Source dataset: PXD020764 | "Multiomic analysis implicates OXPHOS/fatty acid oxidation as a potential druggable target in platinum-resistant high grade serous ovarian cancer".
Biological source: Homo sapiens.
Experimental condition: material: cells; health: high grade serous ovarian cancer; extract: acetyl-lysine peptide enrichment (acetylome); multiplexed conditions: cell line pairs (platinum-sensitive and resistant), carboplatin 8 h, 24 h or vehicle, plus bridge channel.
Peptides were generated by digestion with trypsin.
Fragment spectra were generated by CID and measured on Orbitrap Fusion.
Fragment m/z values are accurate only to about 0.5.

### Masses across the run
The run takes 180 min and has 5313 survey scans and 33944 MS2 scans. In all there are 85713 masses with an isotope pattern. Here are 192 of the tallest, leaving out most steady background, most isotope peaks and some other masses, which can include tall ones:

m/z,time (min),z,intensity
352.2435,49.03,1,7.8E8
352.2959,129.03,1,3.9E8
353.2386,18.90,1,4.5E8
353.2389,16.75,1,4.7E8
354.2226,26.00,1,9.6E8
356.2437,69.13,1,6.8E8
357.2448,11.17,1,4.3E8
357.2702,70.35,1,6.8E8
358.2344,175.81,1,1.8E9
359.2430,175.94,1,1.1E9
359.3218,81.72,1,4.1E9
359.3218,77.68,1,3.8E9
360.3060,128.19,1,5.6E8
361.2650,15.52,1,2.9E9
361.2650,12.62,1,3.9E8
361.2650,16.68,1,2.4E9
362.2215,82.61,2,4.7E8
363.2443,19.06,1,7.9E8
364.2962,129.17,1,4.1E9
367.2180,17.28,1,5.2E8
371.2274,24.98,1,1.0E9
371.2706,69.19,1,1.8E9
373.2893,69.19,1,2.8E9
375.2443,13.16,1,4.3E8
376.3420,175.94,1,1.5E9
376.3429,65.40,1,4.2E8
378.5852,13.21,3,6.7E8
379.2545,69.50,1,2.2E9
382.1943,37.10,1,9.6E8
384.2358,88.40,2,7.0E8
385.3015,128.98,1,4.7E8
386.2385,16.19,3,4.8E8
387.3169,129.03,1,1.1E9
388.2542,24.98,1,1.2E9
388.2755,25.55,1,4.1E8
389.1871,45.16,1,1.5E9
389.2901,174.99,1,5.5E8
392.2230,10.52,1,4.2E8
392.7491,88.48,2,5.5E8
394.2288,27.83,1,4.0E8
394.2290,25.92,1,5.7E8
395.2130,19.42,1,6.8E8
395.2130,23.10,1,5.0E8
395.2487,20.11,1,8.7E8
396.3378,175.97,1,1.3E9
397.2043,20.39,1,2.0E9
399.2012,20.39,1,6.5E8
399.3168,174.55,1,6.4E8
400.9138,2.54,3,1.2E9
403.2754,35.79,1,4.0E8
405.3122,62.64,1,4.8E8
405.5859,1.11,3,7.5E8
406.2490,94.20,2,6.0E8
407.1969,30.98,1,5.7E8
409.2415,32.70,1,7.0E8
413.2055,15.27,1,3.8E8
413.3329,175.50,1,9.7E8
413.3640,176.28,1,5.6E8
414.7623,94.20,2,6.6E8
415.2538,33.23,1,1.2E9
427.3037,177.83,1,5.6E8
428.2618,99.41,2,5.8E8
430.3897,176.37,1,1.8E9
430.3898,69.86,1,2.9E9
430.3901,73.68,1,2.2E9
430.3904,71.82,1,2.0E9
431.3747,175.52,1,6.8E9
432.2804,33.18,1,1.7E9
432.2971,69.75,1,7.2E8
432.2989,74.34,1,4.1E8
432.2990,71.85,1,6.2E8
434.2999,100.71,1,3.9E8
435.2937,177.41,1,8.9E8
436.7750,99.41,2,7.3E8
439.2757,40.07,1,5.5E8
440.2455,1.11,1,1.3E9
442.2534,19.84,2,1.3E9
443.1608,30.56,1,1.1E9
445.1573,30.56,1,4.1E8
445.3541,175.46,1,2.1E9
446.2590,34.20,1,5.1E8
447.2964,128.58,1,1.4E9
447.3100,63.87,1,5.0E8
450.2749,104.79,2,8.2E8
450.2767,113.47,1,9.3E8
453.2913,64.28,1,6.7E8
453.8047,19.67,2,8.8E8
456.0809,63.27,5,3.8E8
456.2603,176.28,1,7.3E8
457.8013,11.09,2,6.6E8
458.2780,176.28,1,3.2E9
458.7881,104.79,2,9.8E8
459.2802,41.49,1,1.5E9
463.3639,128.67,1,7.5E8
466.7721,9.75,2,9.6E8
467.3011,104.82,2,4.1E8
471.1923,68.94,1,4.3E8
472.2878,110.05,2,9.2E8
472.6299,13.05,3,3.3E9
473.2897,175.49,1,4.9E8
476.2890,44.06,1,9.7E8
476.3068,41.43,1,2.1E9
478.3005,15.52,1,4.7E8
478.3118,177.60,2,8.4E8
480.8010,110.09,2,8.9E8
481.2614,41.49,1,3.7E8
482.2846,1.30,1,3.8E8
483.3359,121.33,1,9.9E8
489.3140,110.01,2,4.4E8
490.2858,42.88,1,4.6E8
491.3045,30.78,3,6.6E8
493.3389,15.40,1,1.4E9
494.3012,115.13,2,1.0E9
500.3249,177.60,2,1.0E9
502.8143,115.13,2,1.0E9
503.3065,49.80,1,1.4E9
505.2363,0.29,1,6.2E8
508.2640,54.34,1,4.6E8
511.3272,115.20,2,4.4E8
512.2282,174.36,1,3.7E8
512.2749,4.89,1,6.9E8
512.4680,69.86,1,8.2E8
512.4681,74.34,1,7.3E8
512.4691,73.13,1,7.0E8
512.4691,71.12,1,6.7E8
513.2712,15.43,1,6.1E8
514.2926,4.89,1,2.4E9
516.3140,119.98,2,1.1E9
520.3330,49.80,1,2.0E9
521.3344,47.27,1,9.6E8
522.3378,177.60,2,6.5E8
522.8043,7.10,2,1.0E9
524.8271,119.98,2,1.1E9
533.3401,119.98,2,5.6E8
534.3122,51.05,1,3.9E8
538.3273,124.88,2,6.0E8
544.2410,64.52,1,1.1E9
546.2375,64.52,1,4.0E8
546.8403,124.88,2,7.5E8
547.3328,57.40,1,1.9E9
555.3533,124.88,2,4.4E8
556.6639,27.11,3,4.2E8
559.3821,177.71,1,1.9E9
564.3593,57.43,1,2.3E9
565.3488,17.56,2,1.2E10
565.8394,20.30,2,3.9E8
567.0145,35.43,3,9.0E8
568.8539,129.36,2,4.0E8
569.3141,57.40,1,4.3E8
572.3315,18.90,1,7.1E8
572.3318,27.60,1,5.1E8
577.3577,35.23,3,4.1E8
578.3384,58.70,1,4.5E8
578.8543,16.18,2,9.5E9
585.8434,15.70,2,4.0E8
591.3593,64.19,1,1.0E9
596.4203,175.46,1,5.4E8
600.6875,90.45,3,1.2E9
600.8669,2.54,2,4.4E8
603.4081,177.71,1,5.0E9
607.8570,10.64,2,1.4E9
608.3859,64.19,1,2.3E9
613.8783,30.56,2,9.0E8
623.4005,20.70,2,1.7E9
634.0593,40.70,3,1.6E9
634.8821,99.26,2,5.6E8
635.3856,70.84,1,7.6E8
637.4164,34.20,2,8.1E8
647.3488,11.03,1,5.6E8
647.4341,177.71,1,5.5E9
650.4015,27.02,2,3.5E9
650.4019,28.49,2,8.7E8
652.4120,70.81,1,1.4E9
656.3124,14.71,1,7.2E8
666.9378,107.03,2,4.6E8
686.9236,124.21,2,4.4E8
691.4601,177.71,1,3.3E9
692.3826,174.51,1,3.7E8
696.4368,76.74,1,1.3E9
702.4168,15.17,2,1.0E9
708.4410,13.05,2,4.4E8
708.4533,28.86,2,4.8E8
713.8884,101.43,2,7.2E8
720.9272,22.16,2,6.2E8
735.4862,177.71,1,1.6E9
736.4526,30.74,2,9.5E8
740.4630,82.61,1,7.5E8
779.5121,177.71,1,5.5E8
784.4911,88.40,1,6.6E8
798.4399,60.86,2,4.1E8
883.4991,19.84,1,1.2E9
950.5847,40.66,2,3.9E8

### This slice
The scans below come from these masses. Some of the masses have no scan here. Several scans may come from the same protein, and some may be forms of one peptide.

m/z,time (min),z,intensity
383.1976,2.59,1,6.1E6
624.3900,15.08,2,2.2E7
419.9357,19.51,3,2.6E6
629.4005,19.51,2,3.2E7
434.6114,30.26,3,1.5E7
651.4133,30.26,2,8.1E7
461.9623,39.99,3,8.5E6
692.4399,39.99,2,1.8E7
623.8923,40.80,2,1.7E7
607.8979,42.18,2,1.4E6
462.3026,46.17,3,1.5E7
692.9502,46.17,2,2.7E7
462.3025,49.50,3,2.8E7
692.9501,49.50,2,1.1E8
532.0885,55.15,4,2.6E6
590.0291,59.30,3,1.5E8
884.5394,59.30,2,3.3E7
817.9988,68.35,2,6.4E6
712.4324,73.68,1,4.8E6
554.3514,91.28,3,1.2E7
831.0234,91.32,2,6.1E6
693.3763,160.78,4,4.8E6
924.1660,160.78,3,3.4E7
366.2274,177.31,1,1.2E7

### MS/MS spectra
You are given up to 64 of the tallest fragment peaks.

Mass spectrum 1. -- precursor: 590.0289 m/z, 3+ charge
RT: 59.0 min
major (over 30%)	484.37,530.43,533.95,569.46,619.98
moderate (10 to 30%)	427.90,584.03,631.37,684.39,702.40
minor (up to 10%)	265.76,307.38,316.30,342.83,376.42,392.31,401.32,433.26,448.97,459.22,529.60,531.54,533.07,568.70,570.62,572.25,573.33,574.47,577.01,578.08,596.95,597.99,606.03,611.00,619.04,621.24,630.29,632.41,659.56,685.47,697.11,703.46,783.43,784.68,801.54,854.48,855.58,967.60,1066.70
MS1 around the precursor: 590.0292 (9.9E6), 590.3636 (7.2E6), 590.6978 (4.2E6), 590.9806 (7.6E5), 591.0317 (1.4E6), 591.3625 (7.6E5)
Marked peaks: 433.26 is y2, 530.43 is y3, 265.76 is y3^2, 631.37 is y4, 702.40 is y5, 801.54 is y6, 459.22 is b3, 783.43 is b6, 392.31 is b6^2, 854.48 is b7, 427.90 is b7^2, 967.60 is b8, 484.37 is b8^2, 1066.70 is b9, 533.95 is b9^2, 569.46 is b10^2, 619.98 is b11^2, 684.39 is y5-H2O, 448.97 is y7-H2O^2, 597.99 is y10-H2O^2, 611.00 is b11-H2O^2, 659.56 is b12-H2O^2, 584.03 is parent-H2O^3, 531.54 is y3 13C, 632.41 is y4 13C, 703.46 is y5 13C, 855.58 is b7 13C
Top candidate: [TMT6plex]-GATPGK[Acetyl]ALVATPGK[TMT6plex]
ID confidence: 0.99
Next best: none
Source protein: Nucleolin (NCL, P19338)

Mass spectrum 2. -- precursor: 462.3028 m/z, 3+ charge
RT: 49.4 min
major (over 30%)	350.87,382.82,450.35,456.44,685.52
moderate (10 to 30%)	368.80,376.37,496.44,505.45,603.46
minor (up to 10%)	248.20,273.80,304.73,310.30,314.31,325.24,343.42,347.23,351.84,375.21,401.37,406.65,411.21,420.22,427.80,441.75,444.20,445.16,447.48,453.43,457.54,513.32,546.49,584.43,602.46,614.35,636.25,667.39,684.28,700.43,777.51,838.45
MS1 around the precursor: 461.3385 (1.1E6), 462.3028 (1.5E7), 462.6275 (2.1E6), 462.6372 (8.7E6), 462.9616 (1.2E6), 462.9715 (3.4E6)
Marked peaks: 376.37 is y1, 546.49 is y2, 273.80 is y2^2, 603.46 is y3, 700.43 is y4, 350.87 is y4^2, 401.37 is y5^2, 513.32 is b3, 584.43 is b4, 685.52 is b5, 343.42 is b5^2, 420.22 is b7^2, 505.45 is b8^2, 427.80 is y6-H2O^2, 382.82 is b6-H2O^2, 496.44 is b8-H2O^2, 456.44 is parent-H2O^3
Top candidate: [TMT6plex]-ALVATPGK[Acetyl]K[TMT6plex]
ID confidence: 0.99
Next best: none
Source protein: Nucleolin (NCL, P19338)

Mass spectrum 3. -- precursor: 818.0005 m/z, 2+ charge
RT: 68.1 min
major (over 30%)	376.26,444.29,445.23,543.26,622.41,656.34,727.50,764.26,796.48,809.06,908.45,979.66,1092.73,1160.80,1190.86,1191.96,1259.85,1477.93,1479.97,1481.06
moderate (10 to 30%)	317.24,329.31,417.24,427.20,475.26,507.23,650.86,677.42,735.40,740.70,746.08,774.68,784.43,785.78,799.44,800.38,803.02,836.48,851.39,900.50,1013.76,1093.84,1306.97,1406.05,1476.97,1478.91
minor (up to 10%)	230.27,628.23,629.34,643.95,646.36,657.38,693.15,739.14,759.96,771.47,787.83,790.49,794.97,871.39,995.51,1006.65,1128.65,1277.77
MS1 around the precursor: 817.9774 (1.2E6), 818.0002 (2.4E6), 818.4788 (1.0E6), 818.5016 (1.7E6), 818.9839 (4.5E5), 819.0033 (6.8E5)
Marked peaks: 376.26 is y1, 475.26 is y2, 622.41 is y3, 735.40 is y4, 836.48 is y5, 1006.65 is y6, 1190.86 is y8, 317.24 is b1, 629.34 is b4, 799.44 is b5, 900.50 is b6, 1259.85 is b9, 650.86 is y9-H2O^2, 427.20 is b2-H2O, 995.51 is b7-H2O, 417.24 is a2, 771.47 is a5, 809.06 is parent-H2O^2, 1191.96 is y8 13C
Top candidate: [TMT6plex]-SQPSK[Acetyl]TLFVK[TMT6plex]
ID confidence: 0.99
Next best: none
Source protein: Nucleolin (NCL, P19338)

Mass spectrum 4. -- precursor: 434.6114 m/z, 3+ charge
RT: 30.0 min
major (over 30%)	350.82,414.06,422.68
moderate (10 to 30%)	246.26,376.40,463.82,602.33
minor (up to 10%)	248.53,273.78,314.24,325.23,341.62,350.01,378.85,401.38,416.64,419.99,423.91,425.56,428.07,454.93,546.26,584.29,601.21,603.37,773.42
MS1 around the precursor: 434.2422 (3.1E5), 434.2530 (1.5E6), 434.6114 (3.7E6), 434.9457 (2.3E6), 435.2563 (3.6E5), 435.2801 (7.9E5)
Marked peaks: 376.40 is y1, 350.82 is y4^2, 602.33 is b4, 463.82 is b7^2, 454.93 is b7-H2O^2
Top candidate: [TMT6plex]-AVTTPGK[Acetyl]K[TMT6plex]
ID confidence: 0.99
Next best: none
Source protein: Nucleolin (NCL, P19338)

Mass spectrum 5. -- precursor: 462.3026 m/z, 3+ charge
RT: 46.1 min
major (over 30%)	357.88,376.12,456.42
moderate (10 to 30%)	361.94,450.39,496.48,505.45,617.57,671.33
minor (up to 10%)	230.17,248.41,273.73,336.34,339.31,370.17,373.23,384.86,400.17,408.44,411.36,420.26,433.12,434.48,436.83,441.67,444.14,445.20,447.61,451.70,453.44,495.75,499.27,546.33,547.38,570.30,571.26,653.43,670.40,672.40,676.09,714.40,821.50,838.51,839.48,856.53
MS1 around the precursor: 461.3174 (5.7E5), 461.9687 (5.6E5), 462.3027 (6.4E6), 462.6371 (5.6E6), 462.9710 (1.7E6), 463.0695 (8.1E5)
Marked peaks: 376.12 is y1, 546.33 is y2, 273.73 is y2^2, 714.40 is y4, 357.88 is y4^2, 408.44 is y5^2, 499.27 is b3, 570.30 is b4, 671.33 is b5, 336.34 is b5^2, 384.86 is b6^2, 420.26 is b7^2, 505.45 is b8^2, 411.36 is b7-H2O^2, 496.48 is b8-H2O^2, 456.42 is parent-H2O^3, 547.38 is y2 13C, 571.26 is b4 13C, 672.40 is b5 13C
Top candidate: [TMT6plex]-VAVATPAK[Acetyl]K[TMT6plex]
ID confidence: 0.99
Next best: none
Source protein: Nucleolin (NCL, P19338)

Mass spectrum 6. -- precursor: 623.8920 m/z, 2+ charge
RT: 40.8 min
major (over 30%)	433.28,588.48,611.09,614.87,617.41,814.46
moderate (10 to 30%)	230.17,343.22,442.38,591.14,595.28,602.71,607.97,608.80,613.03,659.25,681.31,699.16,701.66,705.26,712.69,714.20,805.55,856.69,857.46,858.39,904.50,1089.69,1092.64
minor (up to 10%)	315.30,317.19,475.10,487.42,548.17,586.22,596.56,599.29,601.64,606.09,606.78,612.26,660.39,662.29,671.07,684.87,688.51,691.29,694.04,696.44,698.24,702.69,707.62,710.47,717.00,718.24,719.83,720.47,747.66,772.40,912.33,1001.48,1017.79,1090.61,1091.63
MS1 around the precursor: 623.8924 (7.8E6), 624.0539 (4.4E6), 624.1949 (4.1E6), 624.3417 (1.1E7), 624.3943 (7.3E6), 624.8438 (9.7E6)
Marked peaks: 433.28 is y2, 548.17 is y3, 805.55 is y5, 904.50 is y6, 343.22 is b1, 442.38 is b2, 814.46 is b5, 315.30 is a1, 614.87 is parent-H2O^2
Top candidate: [TMT6plex]-LVSK[Acetyl]DGK[TMT6plex]
ID confidence: 0.99
Next best: none
Source protein: Nucleolin (NCL, P19338)

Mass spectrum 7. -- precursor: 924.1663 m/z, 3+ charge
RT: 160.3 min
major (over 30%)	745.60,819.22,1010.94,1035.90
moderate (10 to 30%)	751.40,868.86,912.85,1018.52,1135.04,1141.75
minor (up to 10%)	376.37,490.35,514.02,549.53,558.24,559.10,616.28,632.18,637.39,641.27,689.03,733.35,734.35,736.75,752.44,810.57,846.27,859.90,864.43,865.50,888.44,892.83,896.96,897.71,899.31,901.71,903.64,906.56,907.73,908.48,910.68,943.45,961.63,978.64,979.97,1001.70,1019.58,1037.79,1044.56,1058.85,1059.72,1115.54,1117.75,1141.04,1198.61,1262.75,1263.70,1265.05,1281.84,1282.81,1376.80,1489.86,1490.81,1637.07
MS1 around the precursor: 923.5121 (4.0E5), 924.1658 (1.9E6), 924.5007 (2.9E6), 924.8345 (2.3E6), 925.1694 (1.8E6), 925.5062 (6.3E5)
Marked peaks: 376.37 is y1, 490.35 is y2, 637.39 is y3, 751.40 is y4, 978.64 is y6, 1035.90 is y7, 1135.04 is y8, 1281.84 is y9, 943.45 is b7, 1044.56 is b8, 1115.54 is b9, 1262.75 is b10, 632.18 is b10^2, 1376.80 is b11, 1489.86 is b12, 1637.07 is b13, 819.22 is b13^2, 868.86 is b14^2, 896.96 is b15^2, 1010.94 is b17^2, 961.63 is y6-NH3, 1018.52 is y7-NH3, 1117.75 is y8-NH3, 549.53 is b9-H2O^2, 1001.70 is b17-H2O^2, 745.60 is b12^2 or b5, 752.44 is y4 13C, 1019.58 is y7-NH3 13C, 1282.81 is y9 13C, 1490.81 is b12 13C
Top candidate: [TMT6plex]-VEGTEPTTAFNLFVGNLNFNK[TMT6plex]
ID confidence: 0.99
Next best: none
Source protein: Nucleolin (NCL, P19338)

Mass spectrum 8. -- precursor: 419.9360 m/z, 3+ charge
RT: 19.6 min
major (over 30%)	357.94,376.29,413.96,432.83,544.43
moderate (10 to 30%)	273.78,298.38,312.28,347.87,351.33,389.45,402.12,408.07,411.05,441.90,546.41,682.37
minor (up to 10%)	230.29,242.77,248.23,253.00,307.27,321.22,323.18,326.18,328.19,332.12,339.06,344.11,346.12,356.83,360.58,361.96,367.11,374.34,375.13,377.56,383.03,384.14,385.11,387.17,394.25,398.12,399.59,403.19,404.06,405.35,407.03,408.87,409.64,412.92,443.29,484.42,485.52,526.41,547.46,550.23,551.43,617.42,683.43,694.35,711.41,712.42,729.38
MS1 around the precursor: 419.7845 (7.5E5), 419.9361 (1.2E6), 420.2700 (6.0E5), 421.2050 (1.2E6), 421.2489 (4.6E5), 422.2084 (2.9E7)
Marked peaks: 376.29 is y1, 546.41 is y2, 273.78 is y2^2, 617.42 is y3, 357.94 is y4^2, 544.43 is b4, 441.90 is b7^2, 312.28 is b5-H2O^2, 347.87 is b6-H2O^2, 432.83 is b7-H2O^2, 413.96 is parent-H2O^3, 547.46 is y2 13C
Top candidate: [TMT6plex]-AAATPAK[Acetyl]K[TMT6plex]
ID confidence: 0.95
Next best: none
Source protein: Nucleolin (NCL, P19338)

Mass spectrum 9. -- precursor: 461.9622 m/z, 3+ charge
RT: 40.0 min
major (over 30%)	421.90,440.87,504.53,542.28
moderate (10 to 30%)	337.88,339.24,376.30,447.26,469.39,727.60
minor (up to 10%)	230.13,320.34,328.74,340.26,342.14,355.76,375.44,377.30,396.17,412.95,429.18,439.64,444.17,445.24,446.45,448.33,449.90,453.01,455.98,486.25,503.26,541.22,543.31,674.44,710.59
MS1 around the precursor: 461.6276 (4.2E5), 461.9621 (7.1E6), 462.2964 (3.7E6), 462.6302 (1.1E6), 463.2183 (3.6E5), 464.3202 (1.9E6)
Marked peaks: 376.30 is y1, 447.26 is y2, 504.53 is y3, 674.44 is y4, 337.88 is y4^2, 421.90 is y6^2, 429.18 is b3, 542.28 is b4, 320.34 is b5^2, 710.59 is b6, 355.76 is b6^2, 440.87 is b7^2, 469.39 is b8^2, 486.25 is y3-H2O, 377.30 is y1 13C, 448.33 is y2 13C, 543.31 is b4 13C
Top candidate: [TMT6plex]-GAAIPAK[Acetyl]GAK[TMT6plex]
ID confidence: 0.99
Next best: none
Source protein: Nucleolin (NCL, P19338)

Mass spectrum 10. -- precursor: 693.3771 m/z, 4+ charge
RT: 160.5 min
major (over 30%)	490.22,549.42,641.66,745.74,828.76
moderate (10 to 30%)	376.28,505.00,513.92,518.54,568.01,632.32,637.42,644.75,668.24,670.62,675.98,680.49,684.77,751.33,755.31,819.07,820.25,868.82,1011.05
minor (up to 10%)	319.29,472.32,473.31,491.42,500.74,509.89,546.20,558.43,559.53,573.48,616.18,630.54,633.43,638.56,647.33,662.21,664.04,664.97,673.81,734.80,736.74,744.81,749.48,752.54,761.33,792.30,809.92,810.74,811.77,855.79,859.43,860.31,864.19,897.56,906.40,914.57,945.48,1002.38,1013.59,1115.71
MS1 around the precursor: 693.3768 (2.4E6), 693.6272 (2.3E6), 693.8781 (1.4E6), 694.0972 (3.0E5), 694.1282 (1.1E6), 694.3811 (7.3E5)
The same neutral mass as scan 7, at another charge and at about the same time. Shared peaks include scan 7's b9, b13^2, b14^2, y1, y2, y3 and y4.
Marked peaks: 376.28 is y1, 490.22 is y2, 637.42 is y3, 751.33 is y4, 518.54 is y7^2, 568.01 is y8^2, 641.66 is y9^2, 755.31 is y11^2, 828.76 is y12^2, 864.19 is y13^2, 914.57 is y14^2, 1013.59 is y16^2, 1115.71 is b9, 558.43 is b9^2, 745.74 is b12^2, 819.07 is b13^2, 868.82 is b14^2, 473.31 is y2-NH3, 491.42 is y2 13C, 638.56 is y3 13C
Top candidate: [TMT6plex]-VEGTEPTTAFNLFVGNLNFNK[TMT6plex]
ID confidence: 0.99
Next best: none
Source protein: Nucleolin (NCL, P19338)

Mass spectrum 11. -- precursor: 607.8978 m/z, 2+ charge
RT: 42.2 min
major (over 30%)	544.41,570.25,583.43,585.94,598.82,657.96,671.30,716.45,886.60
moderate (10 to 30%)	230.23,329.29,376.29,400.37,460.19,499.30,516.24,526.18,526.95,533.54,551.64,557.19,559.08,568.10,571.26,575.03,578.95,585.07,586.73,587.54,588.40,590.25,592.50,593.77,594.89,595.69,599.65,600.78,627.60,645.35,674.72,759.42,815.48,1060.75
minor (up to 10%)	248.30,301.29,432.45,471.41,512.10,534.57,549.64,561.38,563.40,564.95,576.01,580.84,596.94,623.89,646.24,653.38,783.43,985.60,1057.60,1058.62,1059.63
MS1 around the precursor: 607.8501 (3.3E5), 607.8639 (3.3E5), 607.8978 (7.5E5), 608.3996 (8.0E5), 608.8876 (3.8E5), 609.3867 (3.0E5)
Relative to scan 5, this peptide measures about 170.10 Da lighter. Recurring here: that scan's b3, b4, b5 and y1. Moved by the same mass: that scan's y4 to 544.41 (y3 here).
Marked peaks: 376.29 is y1, 544.41 is y3, 645.35 is y4, 716.45 is y5, 815.48 is y6, 886.60 is y7, 329.29 is b1, 400.37 is b2, 499.30 is b3, 570.25 is b4, 671.30 is b5, 653.38 is b5-H2O, 301.29 is a1, 471.41 is a3, 598.82 is parent-H2O^2, 571.26 is b4 13C, 646.24 is y4 13C
Top candidate: [TMT6plex]-VAVATPAK[TMT6plex]
ID confidence: 0.99
Next best: none
Source protein: Nucleolin (NCL, P19338)

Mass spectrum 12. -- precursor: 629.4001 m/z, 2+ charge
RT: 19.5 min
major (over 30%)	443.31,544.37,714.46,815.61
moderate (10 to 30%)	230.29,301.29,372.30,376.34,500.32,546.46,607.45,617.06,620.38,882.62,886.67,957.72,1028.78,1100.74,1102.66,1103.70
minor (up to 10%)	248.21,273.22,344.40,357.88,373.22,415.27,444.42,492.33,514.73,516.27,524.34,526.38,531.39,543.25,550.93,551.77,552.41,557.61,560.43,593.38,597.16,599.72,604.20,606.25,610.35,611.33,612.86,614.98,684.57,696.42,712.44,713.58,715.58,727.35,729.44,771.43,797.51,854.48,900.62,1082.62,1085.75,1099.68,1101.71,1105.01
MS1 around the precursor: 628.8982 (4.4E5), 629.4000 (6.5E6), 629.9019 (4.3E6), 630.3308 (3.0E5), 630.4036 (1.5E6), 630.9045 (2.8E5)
Same neutral mass as scan 8, at another charge and at about the same time. Recurring here: scan 8's b4, y1, y2 and y4^2.
Marked peaks: 376.34 is y1, 546.46 is y2, 714.46 is y4, 357.88 is y4^2, 815.61 is y5, 886.67 is y6, 957.72 is y7, 301.29 is b1, 372.30 is b2, 443.31 is b3, 544.37 is b4, 712.44 is b6, 882.62 is b7, 526.38 is b4-H2O, 273.22 is a1, 344.40 is a2, 415.27 is a3, 620.38 is parent-H2O^2, 373.22 is b2 13C, 444.42 is b3 13C, 713.58 is b6 13C, 715.58 is y4 13C
Top candidate: [TMT6plex]-AAATPAK[Acetyl]K[TMT6plex]
ID confidence: 0.99
Next best: none
Source protein: Nucleolin (NCL, P19338)

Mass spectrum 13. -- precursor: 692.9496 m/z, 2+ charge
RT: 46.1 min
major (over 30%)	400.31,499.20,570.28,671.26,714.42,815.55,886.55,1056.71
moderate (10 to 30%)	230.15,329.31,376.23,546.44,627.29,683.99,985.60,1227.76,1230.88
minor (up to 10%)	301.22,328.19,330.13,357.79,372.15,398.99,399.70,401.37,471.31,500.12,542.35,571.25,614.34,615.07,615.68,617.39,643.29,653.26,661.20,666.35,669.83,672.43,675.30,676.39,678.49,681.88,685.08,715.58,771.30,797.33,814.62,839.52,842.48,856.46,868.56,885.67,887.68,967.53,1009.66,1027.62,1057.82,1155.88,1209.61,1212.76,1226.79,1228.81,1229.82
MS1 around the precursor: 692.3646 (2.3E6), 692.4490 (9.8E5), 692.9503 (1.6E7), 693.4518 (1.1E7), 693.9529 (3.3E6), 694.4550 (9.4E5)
The same neutral mass as scan 5, at another charge and at about the same time. Shared peaks include scan 5's b3, b4, b5, y1, y2 and y4.
Marked peaks: 376.23 is y1, 546.44 is y2, 617.39 is y3, 714.42 is y4, 815.55 is y5, 886.55 is y6, 985.60 is y7, 1056.71 is y8, 329.31 is b1, 400.31 is b2, 499.20 is b3, 570.28 is b4, 671.26 is b5, 839.52 is b7, 1009.66 is b8, 868.56 is y6-H2O, 301.22 is a1, 372.15 is a2, 471.31 is a3, 683.99 is parent-H2O^2, 401.37 is b2 13C, 500.12 is b3 13C, 571.25 is b4 13C, 672.43 is b5 13C, 715.58 is y4 13C, 887.68 is y6 13C, 1057.82 is y8 13C
Top candidate: [TMT6plex]-VAVATPAK[Acetyl]K[TMT6plex]
ID confidence: 0.99
Next best: none
Source protein: Nucleolin (NCL, P19338)

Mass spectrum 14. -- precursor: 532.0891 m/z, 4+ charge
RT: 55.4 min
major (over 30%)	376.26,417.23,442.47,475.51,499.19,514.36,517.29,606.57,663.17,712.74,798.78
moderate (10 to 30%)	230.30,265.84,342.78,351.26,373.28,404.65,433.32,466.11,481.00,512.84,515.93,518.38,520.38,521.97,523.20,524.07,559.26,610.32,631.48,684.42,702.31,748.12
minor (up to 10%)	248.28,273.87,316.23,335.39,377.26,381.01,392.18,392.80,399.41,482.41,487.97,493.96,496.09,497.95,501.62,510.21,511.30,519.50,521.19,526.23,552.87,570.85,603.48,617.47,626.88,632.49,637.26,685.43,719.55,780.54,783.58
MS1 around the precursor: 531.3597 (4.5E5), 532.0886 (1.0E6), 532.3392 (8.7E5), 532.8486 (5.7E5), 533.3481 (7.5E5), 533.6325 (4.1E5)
Compared with scan 1, this peptide measures about 357.26 Da heavier. Recurring here: scan 1's y2, y3^2, y4 and y5. Moved by the same mass, divided by the ion's charge: scan 1's b6^2 to 570.85 (b7^2 here), b7^2 to 606.57 (b8^2 here), b8^2 to 663.17 (b9^2 here), b9^2 to 712.74 (b10^2 here), b10^2 to 748.12 (b11^2 here).
Marked peaks: 376.26 is y1, 433.32 is y2, 265.84 is y3^2, 631.48 is y4, 702.31 is y5, 570.85 is b7^2, 606.57 is b8^2, 663.17 is b9^2, 442.47 is b9^3, 712.74 is b10^2, 475.51 is b10^3, 748.12 is b11^2, 499.19 is b11^3, 798.78 is b12^2, 684.42 is y5-H2O, 783.58 is y6-H2O, 377.26 is y1 13C, 632.49 is y4 13C
Top candidate: [TMT6plex]-K[TMT6plex]GATPGK[Acetyl]ALVATPGK[TMT6plex]
ID confidence: 0.95
Next best: none
Source protein: Nucleolin (NCL, P19338)

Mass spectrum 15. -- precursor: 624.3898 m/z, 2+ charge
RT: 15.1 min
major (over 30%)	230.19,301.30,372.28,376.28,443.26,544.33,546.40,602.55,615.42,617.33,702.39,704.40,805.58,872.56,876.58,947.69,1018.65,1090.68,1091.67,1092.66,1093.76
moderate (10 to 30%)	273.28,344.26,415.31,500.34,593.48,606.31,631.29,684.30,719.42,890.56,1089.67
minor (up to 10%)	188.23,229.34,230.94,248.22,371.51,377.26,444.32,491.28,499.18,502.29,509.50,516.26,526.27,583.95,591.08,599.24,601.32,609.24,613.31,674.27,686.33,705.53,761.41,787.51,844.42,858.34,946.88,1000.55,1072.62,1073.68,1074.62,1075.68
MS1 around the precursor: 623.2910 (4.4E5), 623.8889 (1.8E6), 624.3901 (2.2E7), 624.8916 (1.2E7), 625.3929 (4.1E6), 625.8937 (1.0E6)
Marked peaks: 376.28 is y1, 546.40 is y2, 617.33 is y3, 704.40 is y4, 805.58 is y5, 876.58 is y6, 947.69 is y7, 301.30 is b1, 372.28 is b2, 443.26 is b3, 544.33 is b4, 631.29 is b5, 702.39 is b6, 872.56 is b7, 787.51 is y5-H2O, 526.27 is b4-H2O, 613.31 is b5-H2O, 684.30 is b6-H2O, 273.28 is a1, 344.26 is a2, 415.31 is a3, 516.26 is a4, 615.42 is parent-H2O^2, 377.26 is y1 13C, 444.32 is b3 13C, 705.53 is y4 13C
Top candidate: [TMT6plex]-AAATSAK[Acetyl]K[TMT6plex]
ID confidence: 0.99
Next best: none
Source protein: Nucleolin (NCL, P19338)

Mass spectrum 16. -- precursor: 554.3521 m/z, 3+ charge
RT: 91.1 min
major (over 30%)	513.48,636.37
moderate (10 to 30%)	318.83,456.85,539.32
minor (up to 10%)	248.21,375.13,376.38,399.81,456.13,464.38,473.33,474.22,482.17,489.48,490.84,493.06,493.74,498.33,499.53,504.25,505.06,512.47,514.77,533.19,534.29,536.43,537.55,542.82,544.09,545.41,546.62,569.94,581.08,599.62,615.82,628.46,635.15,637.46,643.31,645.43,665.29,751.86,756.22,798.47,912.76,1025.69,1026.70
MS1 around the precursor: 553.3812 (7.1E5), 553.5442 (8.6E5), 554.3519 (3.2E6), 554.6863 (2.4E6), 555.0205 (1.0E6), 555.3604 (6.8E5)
Marked peaks: 376.38 is y1, 539.32 is y2, 636.37 is y3, 318.83 is y3^2, 798.47 is b5, 399.81 is b5^2, 912.76 is b6, 456.85 is b6^2, 1025.69 is b7, 513.48 is b7^2, 643.31 is b9^2, 637.46 is y3 13C, 1026.70 is b7 13C
Top candidate: [TMT6plex]-TLLAK[Acetyl]NLPYK[TMT6plex]
ID confidence: 0.99
Next best: none
Source protein: Nucleolin (NCL, P19338)

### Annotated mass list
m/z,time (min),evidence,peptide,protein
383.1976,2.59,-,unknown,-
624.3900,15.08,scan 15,[TMT6plex]-AAATSAK[Acetyl]K[TMT6plex],NCL
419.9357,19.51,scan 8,[TMT6plex]-AAATPAK[Acetyl]K[TMT6plex],NCL
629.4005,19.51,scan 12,[TMT6plex]-AAATPAK[Acetyl]K[TMT6plex],NCL
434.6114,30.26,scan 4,[TMT6plex]-AVTTPGK[Acetyl]K[TMT6plex],NCL
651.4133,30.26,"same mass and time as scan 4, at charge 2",[TMT6plex]-AVTTPGK[Acetyl]K[TMT6plex],NCL
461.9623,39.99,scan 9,[TMT6plex]-GAAIPAK[Acetyl]GAK[TMT6plex],NCL
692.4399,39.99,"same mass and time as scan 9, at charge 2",[TMT6plex]-GAAIPAK[Acetyl]GAK[TMT6plex],NCL
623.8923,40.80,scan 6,[TMT6plex]-LVSK[Acetyl]DGK[TMT6plex],NCL
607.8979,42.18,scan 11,[TMT6plex]-VAVATPAK[TMT6plex],NCL
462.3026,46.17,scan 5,[TMT6plex]-VAVATPAK[Acetyl]K[TMT6plex],NCL
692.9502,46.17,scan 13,[TMT6plex]-VAVATPAK[Acetyl]K[TMT6plex],NCL
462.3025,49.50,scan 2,[TMT6plex]-ALVATPGK[Acetyl]K[TMT6plex],NCL
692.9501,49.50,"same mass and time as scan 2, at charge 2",[TMT6plex]-ALVATPGK[Acetyl]K[TMT6plex],NCL
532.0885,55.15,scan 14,[TMT6plex]-K[TMT6plex]GATPGK[Acetyl]ALVATPGK[TMT6plex],NCL
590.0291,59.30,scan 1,[TMT6plex]-GATPGK[Acetyl]ALVATPGK[TMT6plex],NCL
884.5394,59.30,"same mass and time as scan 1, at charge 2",[TMT6plex]-GATPGK[Acetyl]ALVATPGK[TMT6plex],NCL
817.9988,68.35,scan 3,[TMT6plex]-SQPSK[Acetyl]TLFVK[TMT6plex],NCL
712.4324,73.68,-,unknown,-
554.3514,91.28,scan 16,[TMT6plex]-TLLAK[Acetyl]NLPYK[TMT6plex],NCL
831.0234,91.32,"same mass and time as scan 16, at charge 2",[TMT6plex]-TLLAK[Acetyl]NLPYK[TMT6plex],NCL
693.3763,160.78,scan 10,[TMT6plex]-VEGTEPTTAFNLFVGNLNFNK[TMT6plex],NCL
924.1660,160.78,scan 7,[TMT6plex]-VEGTEPTTAFNLFVGNLNFNK[TMT6plex],NCL
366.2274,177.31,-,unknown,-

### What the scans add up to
- Scans 1, 2, 3, 4, 5, 6, 7, 8, 9, 10, 11, 12, 13, 14, 15 and 16: 13 peptides of Nucleolin (NCL, P19338). These scans cover residues 56-63, 72-80, 89-96, 103-135, 298-318, 394-403, 421-427 and 568-577 of its 710 residues.